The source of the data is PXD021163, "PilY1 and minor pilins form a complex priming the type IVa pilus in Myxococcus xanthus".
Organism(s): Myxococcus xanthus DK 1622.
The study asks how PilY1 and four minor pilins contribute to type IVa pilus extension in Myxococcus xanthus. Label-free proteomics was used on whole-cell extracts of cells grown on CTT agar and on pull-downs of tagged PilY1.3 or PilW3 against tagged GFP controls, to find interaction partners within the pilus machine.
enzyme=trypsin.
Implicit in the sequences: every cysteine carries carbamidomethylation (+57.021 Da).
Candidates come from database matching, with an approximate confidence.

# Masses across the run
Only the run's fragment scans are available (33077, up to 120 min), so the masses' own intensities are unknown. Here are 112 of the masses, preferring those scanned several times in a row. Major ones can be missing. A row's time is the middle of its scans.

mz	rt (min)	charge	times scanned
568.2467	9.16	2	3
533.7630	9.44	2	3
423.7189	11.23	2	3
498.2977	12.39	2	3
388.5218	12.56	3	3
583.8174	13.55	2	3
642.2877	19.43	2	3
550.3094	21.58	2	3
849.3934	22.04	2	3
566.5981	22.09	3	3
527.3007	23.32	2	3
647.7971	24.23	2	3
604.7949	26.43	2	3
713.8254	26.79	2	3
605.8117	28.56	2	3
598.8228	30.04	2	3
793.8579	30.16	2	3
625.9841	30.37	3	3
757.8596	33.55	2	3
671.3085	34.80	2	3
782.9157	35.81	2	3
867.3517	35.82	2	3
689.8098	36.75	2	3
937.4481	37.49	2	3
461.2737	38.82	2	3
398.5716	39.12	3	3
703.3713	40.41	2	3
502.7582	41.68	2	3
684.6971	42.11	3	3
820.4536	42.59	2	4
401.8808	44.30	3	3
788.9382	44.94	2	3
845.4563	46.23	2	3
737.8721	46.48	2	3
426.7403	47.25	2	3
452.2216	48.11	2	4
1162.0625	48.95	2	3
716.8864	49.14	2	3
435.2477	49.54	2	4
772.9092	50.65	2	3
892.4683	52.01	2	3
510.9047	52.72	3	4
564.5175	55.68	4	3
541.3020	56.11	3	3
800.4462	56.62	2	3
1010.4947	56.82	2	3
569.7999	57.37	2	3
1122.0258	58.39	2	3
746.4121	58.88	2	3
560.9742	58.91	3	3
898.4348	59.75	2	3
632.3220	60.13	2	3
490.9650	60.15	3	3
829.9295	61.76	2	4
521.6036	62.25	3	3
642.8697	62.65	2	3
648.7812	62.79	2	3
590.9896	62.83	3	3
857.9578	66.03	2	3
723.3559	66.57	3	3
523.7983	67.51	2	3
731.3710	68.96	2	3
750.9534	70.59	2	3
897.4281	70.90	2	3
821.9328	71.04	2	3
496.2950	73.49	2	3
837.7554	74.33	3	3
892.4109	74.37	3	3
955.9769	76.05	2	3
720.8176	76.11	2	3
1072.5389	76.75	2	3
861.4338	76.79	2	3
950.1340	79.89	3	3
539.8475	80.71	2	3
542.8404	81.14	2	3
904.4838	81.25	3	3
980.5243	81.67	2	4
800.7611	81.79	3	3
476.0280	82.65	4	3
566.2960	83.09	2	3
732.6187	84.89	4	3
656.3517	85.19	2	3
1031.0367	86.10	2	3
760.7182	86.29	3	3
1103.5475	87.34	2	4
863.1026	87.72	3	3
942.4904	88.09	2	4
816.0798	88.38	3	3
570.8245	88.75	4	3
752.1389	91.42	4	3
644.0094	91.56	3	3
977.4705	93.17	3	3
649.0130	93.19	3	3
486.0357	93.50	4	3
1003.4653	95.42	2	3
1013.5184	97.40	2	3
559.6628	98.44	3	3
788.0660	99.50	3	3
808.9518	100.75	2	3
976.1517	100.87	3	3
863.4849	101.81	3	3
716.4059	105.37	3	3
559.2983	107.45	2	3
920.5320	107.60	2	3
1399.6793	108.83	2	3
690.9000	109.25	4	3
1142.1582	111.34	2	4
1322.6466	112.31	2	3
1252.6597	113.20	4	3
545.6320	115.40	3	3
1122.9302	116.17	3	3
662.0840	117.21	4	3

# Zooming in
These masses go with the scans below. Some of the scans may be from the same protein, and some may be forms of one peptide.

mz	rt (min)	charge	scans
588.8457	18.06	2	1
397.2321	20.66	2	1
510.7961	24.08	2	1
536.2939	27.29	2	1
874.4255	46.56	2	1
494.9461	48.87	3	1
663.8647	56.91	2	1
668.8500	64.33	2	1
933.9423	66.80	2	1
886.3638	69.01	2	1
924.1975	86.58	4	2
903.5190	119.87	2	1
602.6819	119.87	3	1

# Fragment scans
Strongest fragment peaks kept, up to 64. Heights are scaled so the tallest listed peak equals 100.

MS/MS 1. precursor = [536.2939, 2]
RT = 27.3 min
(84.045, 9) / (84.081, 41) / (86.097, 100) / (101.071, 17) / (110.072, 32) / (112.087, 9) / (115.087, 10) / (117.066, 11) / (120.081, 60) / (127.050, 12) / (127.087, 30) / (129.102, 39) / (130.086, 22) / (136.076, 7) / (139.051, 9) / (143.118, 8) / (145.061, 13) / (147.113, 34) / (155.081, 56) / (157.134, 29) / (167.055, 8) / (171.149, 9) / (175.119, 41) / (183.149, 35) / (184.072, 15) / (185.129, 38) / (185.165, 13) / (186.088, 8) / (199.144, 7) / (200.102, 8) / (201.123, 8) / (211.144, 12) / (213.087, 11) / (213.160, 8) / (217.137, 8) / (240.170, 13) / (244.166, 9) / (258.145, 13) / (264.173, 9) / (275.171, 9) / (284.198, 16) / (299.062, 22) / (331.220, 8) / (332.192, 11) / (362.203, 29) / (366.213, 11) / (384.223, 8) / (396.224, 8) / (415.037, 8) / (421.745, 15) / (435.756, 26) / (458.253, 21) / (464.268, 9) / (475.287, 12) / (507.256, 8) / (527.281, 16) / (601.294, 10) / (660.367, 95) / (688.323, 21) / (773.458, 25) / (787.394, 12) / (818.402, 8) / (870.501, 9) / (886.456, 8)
Fragment matches: y1 = 147.113; y2 = 275.171; y3 = 362.203; y4 = 475.287; y6 = 660.367; y7 = 773.458; y8 = 870.501; y8²⁺ = 435.756; y9²⁺ = 464.268; b2 = 145.061; y1-H2O = 129.102; y1-NH3 = 130.086; y2-NH3 = 258.145; b2-H2O = 127.050; b3-H2O = 184.072; a2 = 117.066; int. PIGQ = 396.224; imm(Q-NH3) = 84.045; imm(K-NH3) = 84.081; imm(L/I) = 86.097; imm(Q) = 101.071
Assignment: GSGPIGQLSQK
Chance of being right: 0.99
Could also be: n/a

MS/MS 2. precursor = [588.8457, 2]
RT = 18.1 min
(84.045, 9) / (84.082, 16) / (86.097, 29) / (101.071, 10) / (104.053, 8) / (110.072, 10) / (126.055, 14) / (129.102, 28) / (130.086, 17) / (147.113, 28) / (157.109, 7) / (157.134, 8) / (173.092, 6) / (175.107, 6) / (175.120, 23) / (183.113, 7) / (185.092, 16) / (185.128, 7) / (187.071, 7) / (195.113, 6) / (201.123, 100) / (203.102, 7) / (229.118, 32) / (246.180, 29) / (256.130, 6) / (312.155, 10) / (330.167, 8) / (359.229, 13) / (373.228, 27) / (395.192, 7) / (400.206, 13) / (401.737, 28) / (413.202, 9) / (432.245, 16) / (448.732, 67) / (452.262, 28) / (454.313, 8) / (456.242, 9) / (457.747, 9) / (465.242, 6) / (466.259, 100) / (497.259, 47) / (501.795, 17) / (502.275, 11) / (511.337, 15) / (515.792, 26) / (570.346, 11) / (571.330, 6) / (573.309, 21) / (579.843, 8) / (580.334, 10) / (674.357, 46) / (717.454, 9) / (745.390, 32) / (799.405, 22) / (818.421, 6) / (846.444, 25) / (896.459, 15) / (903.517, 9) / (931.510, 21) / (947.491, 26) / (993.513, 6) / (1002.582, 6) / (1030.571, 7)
Fragment matches: y1 = 147.113; y2 = 246.180; y4 = 432.245; b4 = 454.313; b5 = 511.337; b7²⁺ = 373.228; b8²⁺ = 401.737; b9 = 931.510; b9²⁺ = 466.259; b10 = 1030.571; b10²⁺ = 515.792; y1-H2O = 129.102; y1-NH3 = 130.086; y10-H2O = 1002.582; y10-H2O²⁺ = 501.795; b9-NH3²⁺ = 457.747; a9 = 903.517; precursor-H2O²⁺ = 579.843; precursor-NH3²⁺ = 580.334; imm(E-H2O) = 84.045; imm(K-NH3) = 84.082; imm(L/I) = 86.097; imm(H) = 110.072
Assignment: RLALGPHGEVK
Chance of being right: 0.99
Could also be: n/a
Likely co-fragmented peptide: ALPPPEQAQAR (2+), giving y1 = 175.120; b2 = 185.128; y5 = 573.309; y7 = 799.405; y8 = 896.459; y9 = 993.513

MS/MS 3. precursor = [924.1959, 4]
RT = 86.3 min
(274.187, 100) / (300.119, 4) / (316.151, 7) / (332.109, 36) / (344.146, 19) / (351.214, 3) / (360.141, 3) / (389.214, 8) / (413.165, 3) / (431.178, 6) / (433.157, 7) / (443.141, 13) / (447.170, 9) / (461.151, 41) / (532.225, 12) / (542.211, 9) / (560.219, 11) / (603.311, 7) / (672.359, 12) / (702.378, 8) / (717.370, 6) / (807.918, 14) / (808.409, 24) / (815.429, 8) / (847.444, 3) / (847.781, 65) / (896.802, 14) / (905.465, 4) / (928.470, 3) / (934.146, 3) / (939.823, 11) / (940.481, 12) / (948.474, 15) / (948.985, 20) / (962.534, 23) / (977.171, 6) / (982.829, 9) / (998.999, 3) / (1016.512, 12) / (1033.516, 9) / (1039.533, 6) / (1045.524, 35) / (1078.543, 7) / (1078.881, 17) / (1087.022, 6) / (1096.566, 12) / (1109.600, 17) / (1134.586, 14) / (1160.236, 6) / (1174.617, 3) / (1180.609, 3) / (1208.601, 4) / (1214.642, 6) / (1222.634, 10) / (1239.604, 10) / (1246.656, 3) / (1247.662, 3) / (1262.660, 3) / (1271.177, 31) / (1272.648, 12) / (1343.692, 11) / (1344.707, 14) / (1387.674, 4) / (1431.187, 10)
Fragment matches: y2 = 274.187; y3 = 389.214; y5 = 603.311; y6 = 702.378; y8 = 962.534; y9 = 1109.600; y10 = 1246.656; y11²⁺ = 672.359; y14²⁺ = 807.918; y22²⁺ = 1222.634; y22³⁺ = 815.429; y23²⁺ = 1271.177; y23³⁺ = 847.781; y24²⁺ = 1344.707; y24³⁺ = 896.802; y25³⁺ = 939.823; y26³⁺ = 982.829; y27³⁺ = 1016.512; y28³⁺ = 1045.524; y29³⁺ = 1078.543; b3 = 332.109; b4 = 461.151; b5 = 560.219; y23-NH3²⁺ = 1262.660; b4-H2O = 443.141; b5-H2O = 542.211; a4 = 433.157; a5 = 532.225; int. EVS = 316.151; int. DEV = 344.146; int. PPR = 351.214; int. TEE = 360.141; int. DEVS = 431.178; int. STEE = 447.170; y29³⁺+i = 1078.881; y10+i = 1247.662
Assignment: SEDEVSTEEFPPRPPTPPSPSSPHFLFVVDDVR
Chance of being right: 0.99
Could also be: n/a

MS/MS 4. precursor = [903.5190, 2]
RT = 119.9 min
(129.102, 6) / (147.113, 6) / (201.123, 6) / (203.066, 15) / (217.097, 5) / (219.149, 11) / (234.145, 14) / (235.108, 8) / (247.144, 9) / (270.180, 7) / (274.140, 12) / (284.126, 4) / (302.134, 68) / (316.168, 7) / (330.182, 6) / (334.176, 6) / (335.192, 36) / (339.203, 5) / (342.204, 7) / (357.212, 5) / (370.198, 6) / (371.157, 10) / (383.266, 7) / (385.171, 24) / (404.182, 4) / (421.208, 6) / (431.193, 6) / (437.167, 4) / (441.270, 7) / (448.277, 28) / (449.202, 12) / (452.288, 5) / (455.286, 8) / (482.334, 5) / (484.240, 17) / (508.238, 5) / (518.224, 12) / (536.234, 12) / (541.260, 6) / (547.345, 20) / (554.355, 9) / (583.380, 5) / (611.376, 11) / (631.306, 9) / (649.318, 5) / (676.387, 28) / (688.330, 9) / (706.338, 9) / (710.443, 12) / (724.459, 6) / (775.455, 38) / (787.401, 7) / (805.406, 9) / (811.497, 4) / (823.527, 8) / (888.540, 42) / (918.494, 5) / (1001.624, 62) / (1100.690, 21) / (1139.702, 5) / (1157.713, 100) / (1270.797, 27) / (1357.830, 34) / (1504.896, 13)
Fragment matches: y1 = 147.113; y2 = 234.145; y3 = 335.192; y4 = 448.277; y5 = 547.345; y6 = 676.387; y7 = 775.455; y8 = 888.540; y9 = 1001.624; y10 = 1100.690; y11 = 1157.713; y12 = 1270.797; y13 = 1357.830; y14 = 1504.896; b2 = 203.066; b3 = 302.134; b4 = 449.202; b5 = 536.234; b6 = 649.318; b7 = 706.338; b8 = 805.406; b9 = 918.494; y1-H2O = 129.102; y11-H2O = 1139.702; b3-H2O = 284.126; b4-H2O = 431.193; b5-H2O = 518.224; b6-H2O = 631.306; b7-H2O = 688.330; b8-H2O = 787.401; a3 = 274.140; a4 = 421.208; a5 = 508.238; int. SL = 201.123; int. FS-H2O = 217.097; int. VF-CO = 219.149; int. FS = 235.108; int. VF = 247.144; int. LGV = 270.180; int. VFS-H2O = 316.168; int. VFS = 334.176; int. LVE = 342.204; int. SLGV = 357.212; int. LGVL = 383.266; int. LVEV = 441.270; int. LLVE = 455.286
Assignment: SDVFSLGVLLVEVLTSK
Chance of being right: 0.99
Could also be: n/a

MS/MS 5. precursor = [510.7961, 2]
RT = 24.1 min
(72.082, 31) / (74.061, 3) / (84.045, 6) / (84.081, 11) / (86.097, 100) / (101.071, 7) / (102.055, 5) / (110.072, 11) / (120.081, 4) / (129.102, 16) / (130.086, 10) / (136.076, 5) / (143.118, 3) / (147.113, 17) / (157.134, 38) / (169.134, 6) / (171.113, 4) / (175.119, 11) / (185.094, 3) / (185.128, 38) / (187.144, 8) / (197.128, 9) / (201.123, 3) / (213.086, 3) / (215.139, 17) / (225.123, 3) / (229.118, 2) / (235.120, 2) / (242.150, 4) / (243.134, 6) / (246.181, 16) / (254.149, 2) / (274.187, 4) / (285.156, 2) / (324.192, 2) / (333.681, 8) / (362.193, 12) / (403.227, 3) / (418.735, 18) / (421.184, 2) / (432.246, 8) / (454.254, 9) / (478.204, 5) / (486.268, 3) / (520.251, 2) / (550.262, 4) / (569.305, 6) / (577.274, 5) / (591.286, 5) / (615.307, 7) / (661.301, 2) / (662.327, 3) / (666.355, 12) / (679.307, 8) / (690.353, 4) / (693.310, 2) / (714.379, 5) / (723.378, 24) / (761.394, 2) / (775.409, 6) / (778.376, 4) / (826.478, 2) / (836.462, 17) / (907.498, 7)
Compared with scan 2, this peptide measures about 156.10 Da lighter. Recurring here: that scan's y1, y2 and y4. Shifted by that mass: that scan's b9 to 775.409 (b8 here).
Fragment matches: y1 = 147.113; y2 = 246.181; y4 = 432.246; y5 = 569.305; y5²⁺ = 285.156; y6 = 666.355; y6²⁺ = 333.681; y7 = 723.378; y7²⁺ = 362.193; y8 = 836.462; y8²⁺ = 418.735; y9 = 907.498; y9²⁺ = 454.254; b2 = 185.128; b8 = 775.409; y1-H2O = 129.102; y1-NH3 = 130.086; a2 = 157.134; int. LG-CO = 143.118; int. LG = 171.113; int. EV-CO = 201.123; int. EV = 229.118; int. PH = 235.120; int. ALG = 242.150; int. PHGE = 421.184; int. PHGEV = 520.251; imm(V) = 72.082; imm(E-H2O) = 84.045; imm(K-NH3) = 84.081; imm(L/I) = 86.097; imm(E) = 102.055; imm(H) = 110.072
Assignment: LALGPHGEVK
Chance of being right: 0.99
Could also be: n/a
Likely co-fragmented peptide: ELVEM(+15.99)EVR (2+), giving y1 = 175.119; b2 = 243.134; y2 = 274.187; y3 = 403.227; y4 = 550.262; y5 = 679.307; y6 = 778.376

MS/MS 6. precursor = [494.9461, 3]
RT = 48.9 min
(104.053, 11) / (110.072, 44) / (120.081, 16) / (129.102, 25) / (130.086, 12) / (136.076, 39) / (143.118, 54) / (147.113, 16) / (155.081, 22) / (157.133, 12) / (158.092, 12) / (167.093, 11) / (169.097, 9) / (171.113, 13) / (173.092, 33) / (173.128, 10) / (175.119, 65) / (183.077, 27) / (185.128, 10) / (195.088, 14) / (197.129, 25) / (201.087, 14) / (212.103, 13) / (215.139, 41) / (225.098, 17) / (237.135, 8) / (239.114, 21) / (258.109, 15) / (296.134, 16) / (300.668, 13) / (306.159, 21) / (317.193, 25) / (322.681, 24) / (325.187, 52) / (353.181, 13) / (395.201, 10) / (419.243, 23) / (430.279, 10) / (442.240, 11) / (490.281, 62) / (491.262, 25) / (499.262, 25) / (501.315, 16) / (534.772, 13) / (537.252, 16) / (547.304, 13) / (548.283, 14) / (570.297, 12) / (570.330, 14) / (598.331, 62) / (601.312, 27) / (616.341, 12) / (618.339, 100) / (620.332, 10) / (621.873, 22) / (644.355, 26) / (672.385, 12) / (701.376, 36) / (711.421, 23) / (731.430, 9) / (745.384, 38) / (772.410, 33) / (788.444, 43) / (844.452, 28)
Fragment matches: y1 = 175.119; y4 = 547.304; y5 = 644.355; y5²⁺ = 322.681; y6 = 701.376; y7 = 772.410; b4 = 442.240; b5 = 499.262; b6 = 598.331; b7 = 711.421; y1-NH3 = 158.092; y11-NH3²⁺ = 570.297; b2-NH3²⁺ = 120.081
Assignment: RVADGVLAGPCLVR
Chance of being right: 0.99
Could also be: n/a

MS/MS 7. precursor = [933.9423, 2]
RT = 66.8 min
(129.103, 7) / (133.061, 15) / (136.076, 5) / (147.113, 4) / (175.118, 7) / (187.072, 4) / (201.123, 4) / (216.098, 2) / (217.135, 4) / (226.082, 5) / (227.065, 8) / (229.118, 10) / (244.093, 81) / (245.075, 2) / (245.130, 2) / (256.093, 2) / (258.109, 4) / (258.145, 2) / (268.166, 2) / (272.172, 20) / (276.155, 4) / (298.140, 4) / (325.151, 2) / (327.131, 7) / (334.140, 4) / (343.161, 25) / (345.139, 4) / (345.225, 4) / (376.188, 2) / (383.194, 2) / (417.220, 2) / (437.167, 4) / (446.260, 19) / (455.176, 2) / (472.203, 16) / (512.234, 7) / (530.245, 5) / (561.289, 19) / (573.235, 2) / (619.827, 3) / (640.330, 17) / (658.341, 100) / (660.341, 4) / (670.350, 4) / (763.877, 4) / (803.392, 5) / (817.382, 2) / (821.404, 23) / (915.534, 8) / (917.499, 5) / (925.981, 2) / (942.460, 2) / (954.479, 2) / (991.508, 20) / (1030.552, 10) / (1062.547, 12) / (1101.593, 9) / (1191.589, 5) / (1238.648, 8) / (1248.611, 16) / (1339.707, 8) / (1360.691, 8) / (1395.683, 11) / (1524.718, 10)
Fragment matches: y1 = 147.113; y2 = 276.155; y4 = 446.260; y5 = 561.289; y6 = 658.341; y7 = 821.404; y9 = 991.508; y10 = 1062.547; y11 = 1191.589; y12 = 1248.611; y13 = 1395.683; y14 = 1524.718; b2 = 244.093; b3 = 343.161; b4 = 472.203; y1-H2O = 129.103; y2-H2O = 258.145; y6-H2O = 640.330; y7-H2O = 803.392; b2-H2O = 226.082; b2-NH3 = 227.065; b3-H2O = 325.151; b4-NH3 = 455.176; a2 = 216.098; int. GE = 187.072; int. VE-CO = 201.123; int. VE = 229.118; int. GEA = 258.109; int. EFG = 334.140; int. VEF = 376.188; int. PDGL = 383.194; int. PDGLE = 512.234; imm(Y) = 136.076
Assignment: DQVEFGEAGLYPDGLEK
Chance of being right: 0.99
Could also be: n/a

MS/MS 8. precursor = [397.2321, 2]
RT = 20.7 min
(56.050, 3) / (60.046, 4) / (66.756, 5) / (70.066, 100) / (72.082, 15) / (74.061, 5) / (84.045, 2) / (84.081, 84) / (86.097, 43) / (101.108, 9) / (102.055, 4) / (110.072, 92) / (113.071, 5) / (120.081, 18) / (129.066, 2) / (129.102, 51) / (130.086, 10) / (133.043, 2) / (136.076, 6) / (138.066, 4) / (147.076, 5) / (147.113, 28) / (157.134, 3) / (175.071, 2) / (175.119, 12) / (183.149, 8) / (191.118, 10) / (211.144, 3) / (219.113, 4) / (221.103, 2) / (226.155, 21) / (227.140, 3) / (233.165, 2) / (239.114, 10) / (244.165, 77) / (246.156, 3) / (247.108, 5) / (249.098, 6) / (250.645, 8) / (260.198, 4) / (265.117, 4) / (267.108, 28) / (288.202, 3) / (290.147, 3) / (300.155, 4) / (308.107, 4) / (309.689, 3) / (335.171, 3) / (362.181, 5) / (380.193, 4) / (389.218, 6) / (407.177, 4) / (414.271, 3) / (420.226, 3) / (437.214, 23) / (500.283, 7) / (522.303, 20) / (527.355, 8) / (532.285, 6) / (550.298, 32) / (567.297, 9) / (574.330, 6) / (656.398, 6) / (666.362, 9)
Fragment matches: y1 = 147.113; y2 = 244.165; y4 = 414.271; y5 = 527.355; y6 = 656.398; b2 = 267.108; b3 = 380.193; b4 = 437.214; b4²⁺ = 219.113; b5 = 550.298; y1-H2O = 129.102; y1-NH3 = 130.086; y2-H2O = 226.155; y2-NH3 = 227.140; b2-H2O = 249.098; b3-H2O = 362.181; b5-H2O = 532.285; a2 = 239.114; a5 = 522.303; int. LP-CO = 183.149; int. LP = 211.144; int. ELG = 300.155; imm(P) = 70.066; imm(E-H2O) = 84.045; imm(K-NH3) = 84.081; imm(L/I) = 86.097; imm(K) = 101.108; imm(E) = 102.055; imm(H) = 110.072
Assignment: HELGLPK
Chance of being right: 0.99
Could also be: n/a

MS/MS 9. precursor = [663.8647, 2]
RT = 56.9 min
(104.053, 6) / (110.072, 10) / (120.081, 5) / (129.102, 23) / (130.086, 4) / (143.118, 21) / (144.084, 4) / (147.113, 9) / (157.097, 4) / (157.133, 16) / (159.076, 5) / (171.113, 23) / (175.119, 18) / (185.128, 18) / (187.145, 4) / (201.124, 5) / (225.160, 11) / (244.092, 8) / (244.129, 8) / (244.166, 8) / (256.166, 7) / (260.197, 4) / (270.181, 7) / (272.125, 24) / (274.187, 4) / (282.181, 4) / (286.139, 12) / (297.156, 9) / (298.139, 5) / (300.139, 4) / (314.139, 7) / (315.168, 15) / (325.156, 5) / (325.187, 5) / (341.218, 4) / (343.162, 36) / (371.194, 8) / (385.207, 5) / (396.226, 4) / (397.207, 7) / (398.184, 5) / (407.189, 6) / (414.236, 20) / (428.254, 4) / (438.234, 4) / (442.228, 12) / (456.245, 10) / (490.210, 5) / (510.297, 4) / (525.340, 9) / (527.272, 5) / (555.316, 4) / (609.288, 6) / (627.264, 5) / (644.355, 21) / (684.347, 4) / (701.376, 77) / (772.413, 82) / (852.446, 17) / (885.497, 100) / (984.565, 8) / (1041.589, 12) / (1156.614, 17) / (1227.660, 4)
Relative to scan 6, this peptide measures about 156.10 Da lighter. Shared peaks include scan 6's y1, y5, y6 and y7. Moved by the same mass: scan 6's b4 to 286.139 (b3 here), b5 to 343.162 (b4 here), b6 to 442.228 (b5 here), b7 to 555.316 (b6 here).
Fragment matches: y1 = 175.119; y2 = 274.187; y5 = 644.355; y6 = 701.376; y7 = 772.413; y8 = 885.497; y9 = 984.565; y10 = 1041.589; y11 = 1156.614; y12 = 1227.660; b2 = 171.113; b3 = 286.139; b4 = 343.162; b5 = 442.228; b6 = 555.316; y6-NH3 = 684.347; a2 = 143.118; a4 = 315.168; a5 = 414.236; int. GV-CO = 129.102; int. GV = 157.097; int. LA-CO = 157.133; int. LA = 185.128; int. ADG = 244.092; int. GVL = 270.181; int. DGV = 272.125; int. GVLA = 341.218; int. DGVL = 385.207
Assignment: VADGVLAGPCLVR
Chance of being right: 0.99
Could also be: n/a

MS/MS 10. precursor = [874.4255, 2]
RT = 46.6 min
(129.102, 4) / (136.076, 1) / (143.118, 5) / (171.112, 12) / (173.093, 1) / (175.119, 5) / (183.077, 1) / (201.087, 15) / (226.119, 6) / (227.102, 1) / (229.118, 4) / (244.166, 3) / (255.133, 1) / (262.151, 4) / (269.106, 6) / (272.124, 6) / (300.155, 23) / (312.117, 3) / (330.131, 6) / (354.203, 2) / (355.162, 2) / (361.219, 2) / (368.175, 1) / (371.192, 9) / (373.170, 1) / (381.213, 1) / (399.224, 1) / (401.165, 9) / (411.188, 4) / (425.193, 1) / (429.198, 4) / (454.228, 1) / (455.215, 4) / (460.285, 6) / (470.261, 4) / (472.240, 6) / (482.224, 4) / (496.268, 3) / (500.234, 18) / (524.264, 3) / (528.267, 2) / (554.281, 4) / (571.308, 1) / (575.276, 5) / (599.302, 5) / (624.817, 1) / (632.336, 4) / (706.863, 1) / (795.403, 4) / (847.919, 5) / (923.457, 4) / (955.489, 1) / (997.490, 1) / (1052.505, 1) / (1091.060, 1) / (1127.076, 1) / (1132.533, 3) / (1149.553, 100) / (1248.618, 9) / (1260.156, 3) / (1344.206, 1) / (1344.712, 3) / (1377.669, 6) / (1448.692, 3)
Fragment matches: y1 = 175.119; y2 = 262.151; y3 = 361.219; y4 = 460.285; y6 = 632.336; y7 = 795.403; y8 = 923.457; y9 = 1052.505; y10 = 1149.553; y10²⁺ = 575.276; y11 = 1248.618; y11²⁺ = 624.817; y12 = 1377.669; y13 = 1448.692; b2 = 171.112; b3 = 300.155; b4 = 371.192; b5 = 500.234; b6 = 599.302; y10-NH3 = 1132.533; b5-H2O = 482.224; a2 = 143.118; a5 = 472.240; a6 = 571.308; int. AE-CO = 173.093; int. AE-H2O = 183.077; int. AE = 201.087; int. PE = 227.102; int. EV = 229.118; int. AEA = 272.124; int. EAE-H2O = 312.117; int. EAE = 330.131; int. PEQ = 355.162; int. AEAE = 401.165; int. EAEV = 429.198; int. VPEQ = 454.228; int. EVPE = 455.215; imm(Y) = 136.076
Assignment: VAEAEVPEQYGDVVSR
Chance of being right: 0.99
Could also be: n/a

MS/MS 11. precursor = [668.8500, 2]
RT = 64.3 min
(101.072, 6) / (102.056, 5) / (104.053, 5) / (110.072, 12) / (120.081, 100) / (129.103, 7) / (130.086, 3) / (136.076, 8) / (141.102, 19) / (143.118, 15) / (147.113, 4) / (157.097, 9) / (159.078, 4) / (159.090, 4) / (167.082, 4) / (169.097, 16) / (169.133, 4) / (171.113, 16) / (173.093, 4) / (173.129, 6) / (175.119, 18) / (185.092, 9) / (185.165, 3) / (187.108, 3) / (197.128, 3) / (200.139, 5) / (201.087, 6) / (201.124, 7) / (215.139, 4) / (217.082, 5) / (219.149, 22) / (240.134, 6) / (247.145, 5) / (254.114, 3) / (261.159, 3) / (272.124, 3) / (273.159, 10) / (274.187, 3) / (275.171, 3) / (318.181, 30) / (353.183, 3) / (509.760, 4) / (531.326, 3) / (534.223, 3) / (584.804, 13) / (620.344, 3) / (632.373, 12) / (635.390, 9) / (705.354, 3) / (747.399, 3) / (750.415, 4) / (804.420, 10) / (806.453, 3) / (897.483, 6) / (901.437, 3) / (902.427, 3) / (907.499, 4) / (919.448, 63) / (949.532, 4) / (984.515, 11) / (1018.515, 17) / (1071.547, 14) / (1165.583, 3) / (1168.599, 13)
Fragment matches: y1 = 175.119; y5 = 635.390; y6 = 750.415; y7 = 897.483; y8 = 984.515; y9 = 1071.547; y10 = 1168.599; y10²⁺ = 584.804; b2 = 169.097; b4 = 353.183; a2 = 141.102; int. PSS-H2O = 254.114; int. PSS = 272.124; int. PSSFD = 534.223; imm(F) = 120.081; imm(Y) = 136.076
Assignment: PAPSSFDYAIIR
Chance of being right: 0.98
Could also be: n/a
Likely co-fragmented peptide: GLFVDGDTSGLVR (2+), giving b2 = 171.113; y2 = 274.187; b3 = 318.181; y5 = 531.326; y6 = 632.373; y7 = 747.399; y8 = 804.420; y9 = 919.448; y10 = 1018.515; y11 = 1165.583

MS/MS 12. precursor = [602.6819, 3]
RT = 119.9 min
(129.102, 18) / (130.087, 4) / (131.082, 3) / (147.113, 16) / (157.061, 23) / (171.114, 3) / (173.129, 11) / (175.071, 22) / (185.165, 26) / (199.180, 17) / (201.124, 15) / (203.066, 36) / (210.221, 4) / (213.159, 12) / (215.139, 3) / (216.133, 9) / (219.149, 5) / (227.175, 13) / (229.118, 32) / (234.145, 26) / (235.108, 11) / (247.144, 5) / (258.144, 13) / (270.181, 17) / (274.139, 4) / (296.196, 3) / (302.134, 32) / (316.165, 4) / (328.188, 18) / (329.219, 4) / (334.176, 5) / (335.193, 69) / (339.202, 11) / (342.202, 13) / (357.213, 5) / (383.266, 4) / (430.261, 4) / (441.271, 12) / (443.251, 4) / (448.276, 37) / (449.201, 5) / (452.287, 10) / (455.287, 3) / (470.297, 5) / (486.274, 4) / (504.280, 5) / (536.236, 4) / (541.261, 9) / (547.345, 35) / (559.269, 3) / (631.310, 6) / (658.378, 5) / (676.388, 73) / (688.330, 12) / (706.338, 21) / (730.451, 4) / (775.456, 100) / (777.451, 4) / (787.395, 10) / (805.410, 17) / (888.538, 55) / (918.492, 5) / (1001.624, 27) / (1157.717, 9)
Same neutral mass as scan 4, in a different charge state and at about the same time. Recurring here: scan 4's y3, y4, y5, y6, y7, y8, y9 and y11.
Fragment matches: y1 = 147.113; y2 = 234.145; y3 = 335.193; y4 = 448.276; y5 = 547.345; y6 = 676.388; y7 = 775.456; y8 = 888.538; y9 = 1001.624; y11 = 1157.717; b2 = 203.066; b3 = 302.134; b4 = 449.201; b5 = 536.236; b7 = 706.338; b8 = 805.410; b9 = 918.492; y1-H2O = 129.102; y1-NH3 = 130.087; y2-H2O = 216.133; y6-H2O = 658.378; b6-H2O = 631.310; b7-H2O = 688.330; b8-H2O = 787.395; a2 = 175.071; a3 = 274.139; int. LG = 171.114; int. SL-CO = 173.129; int. VL-CO = 185.165; int. LL-CO = 199.180; int. SL = 201.124; int. VL = 213.159; int. LT = 215.139; int. VF-CO = 219.149; int. LL = 227.175; int. VE = 229.118; int. FS = 235.108; int. VF = 247.144; int. SLG = 258.144; int. LGV = 270.181; int. VFS-H2O = 316.165; int. VEV = 328.188; int. VFS = 334.176; int. LVE = 342.202; int. SLGV = 357.213; int. LGVL = 383.266; int. LVEV = 441.271; int. EVLT = 443.251; int. LLVE = 455.287
Assignment: SDVFSLGVLLVEVLTSK
Chance of being right: 0.99
Could also be: n/a

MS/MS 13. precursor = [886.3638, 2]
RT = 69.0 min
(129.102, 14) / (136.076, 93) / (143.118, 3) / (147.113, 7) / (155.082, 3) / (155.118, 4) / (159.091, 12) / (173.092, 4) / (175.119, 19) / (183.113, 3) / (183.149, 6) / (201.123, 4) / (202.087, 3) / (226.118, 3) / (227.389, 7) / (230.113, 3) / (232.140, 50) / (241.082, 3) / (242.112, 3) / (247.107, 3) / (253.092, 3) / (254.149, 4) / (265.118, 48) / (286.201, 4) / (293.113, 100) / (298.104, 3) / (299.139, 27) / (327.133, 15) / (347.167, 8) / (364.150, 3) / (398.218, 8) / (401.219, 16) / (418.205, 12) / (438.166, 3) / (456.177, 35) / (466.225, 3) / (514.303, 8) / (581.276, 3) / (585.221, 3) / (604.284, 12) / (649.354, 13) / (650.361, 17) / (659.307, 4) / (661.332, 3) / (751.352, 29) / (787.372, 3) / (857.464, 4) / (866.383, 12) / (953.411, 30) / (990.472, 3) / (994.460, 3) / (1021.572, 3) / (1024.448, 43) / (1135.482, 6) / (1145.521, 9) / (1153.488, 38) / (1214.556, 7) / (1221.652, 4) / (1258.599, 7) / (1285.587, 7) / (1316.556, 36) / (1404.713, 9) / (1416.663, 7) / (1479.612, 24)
Fragment matches: y1 = 175.119; y2 = 232.140; y3 = 347.167; y4 = 418.205; y5 = 604.284; y6 = 751.352; y7 = 866.383; y8 = 953.411; y9 = 1024.448; y10 = 1153.488; y11 = 1316.556; y12 = 1479.612; b2 = 293.113; b3 = 456.177; y10-H2O = 1135.482; b3-H2O = 438.166; a2 = 265.118; int. YY-CO = 299.139; int. YY = 327.133; int. YEA = 364.150; int. EYYE = 585.221; imm(Y) = 136.076; imm(W) = 159.091
Assignment: YEYYEASDFWADGR
Chance of being right: 0.99
Could also be: n/a

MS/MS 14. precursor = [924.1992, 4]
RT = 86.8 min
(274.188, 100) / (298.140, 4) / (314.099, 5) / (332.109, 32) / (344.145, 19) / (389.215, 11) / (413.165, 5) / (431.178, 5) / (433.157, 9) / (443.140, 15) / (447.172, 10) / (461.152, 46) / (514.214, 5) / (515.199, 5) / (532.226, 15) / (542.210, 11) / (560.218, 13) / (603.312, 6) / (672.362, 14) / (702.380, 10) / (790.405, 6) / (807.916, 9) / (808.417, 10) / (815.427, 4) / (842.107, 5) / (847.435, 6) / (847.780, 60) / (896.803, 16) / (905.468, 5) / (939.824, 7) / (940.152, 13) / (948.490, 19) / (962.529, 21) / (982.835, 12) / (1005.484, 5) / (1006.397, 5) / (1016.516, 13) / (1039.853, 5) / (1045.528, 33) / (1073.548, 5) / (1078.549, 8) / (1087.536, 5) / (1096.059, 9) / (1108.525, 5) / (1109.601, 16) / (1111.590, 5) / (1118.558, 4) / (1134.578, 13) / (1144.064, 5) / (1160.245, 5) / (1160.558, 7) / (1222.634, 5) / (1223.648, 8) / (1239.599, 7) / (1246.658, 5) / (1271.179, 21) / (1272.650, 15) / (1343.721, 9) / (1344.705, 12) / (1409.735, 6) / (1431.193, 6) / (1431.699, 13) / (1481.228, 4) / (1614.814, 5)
The same precursor as scan 3. Shared peaks include scan 3's y23³⁺, y24²⁺, y24³⁺, y25³⁺, y26³⁺, y27³⁺, y28³⁺ and y29³⁺.
Fragment matches: y2 = 274.188; y3 = 389.215; y5 = 603.312; y6 = 702.380; y8 = 962.529; y9 = 1109.601; y10 = 1246.658; y11 = 1343.721; y11²⁺ = 672.362; y14 = 1614.814; y14²⁺ = 807.916; y17²⁺ = 948.490; y20²⁺ = 1096.059; y22²⁺ = 1222.634; y22³⁺ = 815.427; y23²⁺ = 1271.179; y23³⁺ = 847.780; y24²⁺ = 1344.705; y24³⁺ = 896.803; y25³⁺ = 939.824; y26³⁺ = 982.835; y27³⁺ = 1016.516; y28³⁺ = 1045.528; y29³⁺ = 1078.549; b3 = 332.109; b4 = 461.152; b5 = 560.218; b9 = 1006.397; y20-NH3²⁺ = 1087.536; b3-H2O = 314.099; b4-H2O = 443.140; b5-H2O = 542.210; a4 = 433.157; a5 = 532.226; int. DEV = 344.145; int. DEVS = 431.178; int. STEE = 447.172; y14²⁺+i = 808.417; y25³⁺+i = 940.152
Assignment: SEDEVSTEEFPPRPPTPPSPSSPHFLFVVDDVR
Chance of being right: 0.99
Could also be: n/a

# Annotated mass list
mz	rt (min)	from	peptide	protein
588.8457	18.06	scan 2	RLALGPHGEVK	Serine/threonine protein kinase (Q1DB36)
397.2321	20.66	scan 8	HELGLPK	Serine/threonine protein kinase (Q1DB36)
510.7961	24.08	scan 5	LALGPHGEVK	Serine/threonine protein kinase (Q1DB36)
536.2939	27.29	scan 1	GSGPIGQLSQK	DUF3037 domain-containing protein (Q1DEK4)
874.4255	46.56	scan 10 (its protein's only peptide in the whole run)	VAEAEVPEQYGDVVSR	xseB (rests on one peptide)
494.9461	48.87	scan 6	RVADGVLAGPCLVR	Serine/threonine protein kinase (Q1DB36)
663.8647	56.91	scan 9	VADGVLAGPCLVR	Serine/threonine protein kinase (Q1DB36)
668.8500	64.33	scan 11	PAPSSFDYAIIR	DUF3037 domain-containing protein (Q1DEK4)
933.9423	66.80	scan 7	DQVEFGEAGLYPDGLEK	Serine/threonine protein kinase (Q1DB36)
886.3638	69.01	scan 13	YEYYEASDFWADGR	Cytochrome c family protein (Q1CZF6)
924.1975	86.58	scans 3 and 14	SEDEVSTEEFPPRPPTPPSPSSPHFLFVVDDVR	Serine/threonine protein kinase (Q1DB36)
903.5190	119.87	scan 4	SDVFSLGVLLVEVLTSK	Serine/threonine protein kinase (Q1DB36)
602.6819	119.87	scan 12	SDVFSLGVLLVEVLTSK	Serine/threonine protein kinase (Q1DB36)

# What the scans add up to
- Scans 1 and 11: 2 peptides of DUF3037 domain-containing protein (MXAN_0651, Q1DEK4). These scans cover residues 2-13 and 77-87 of its 138 residues.
- Scans 2, 3, 4, 5, 6, 7, 8, 9, 12 and 14: 8 peptides of Serine/threonine protein kinase (MXAN_1892, Q1DB36). These scans cover residues 5-37, 59-72, 183-193, 236-252 and 365-388 of its 390 residues.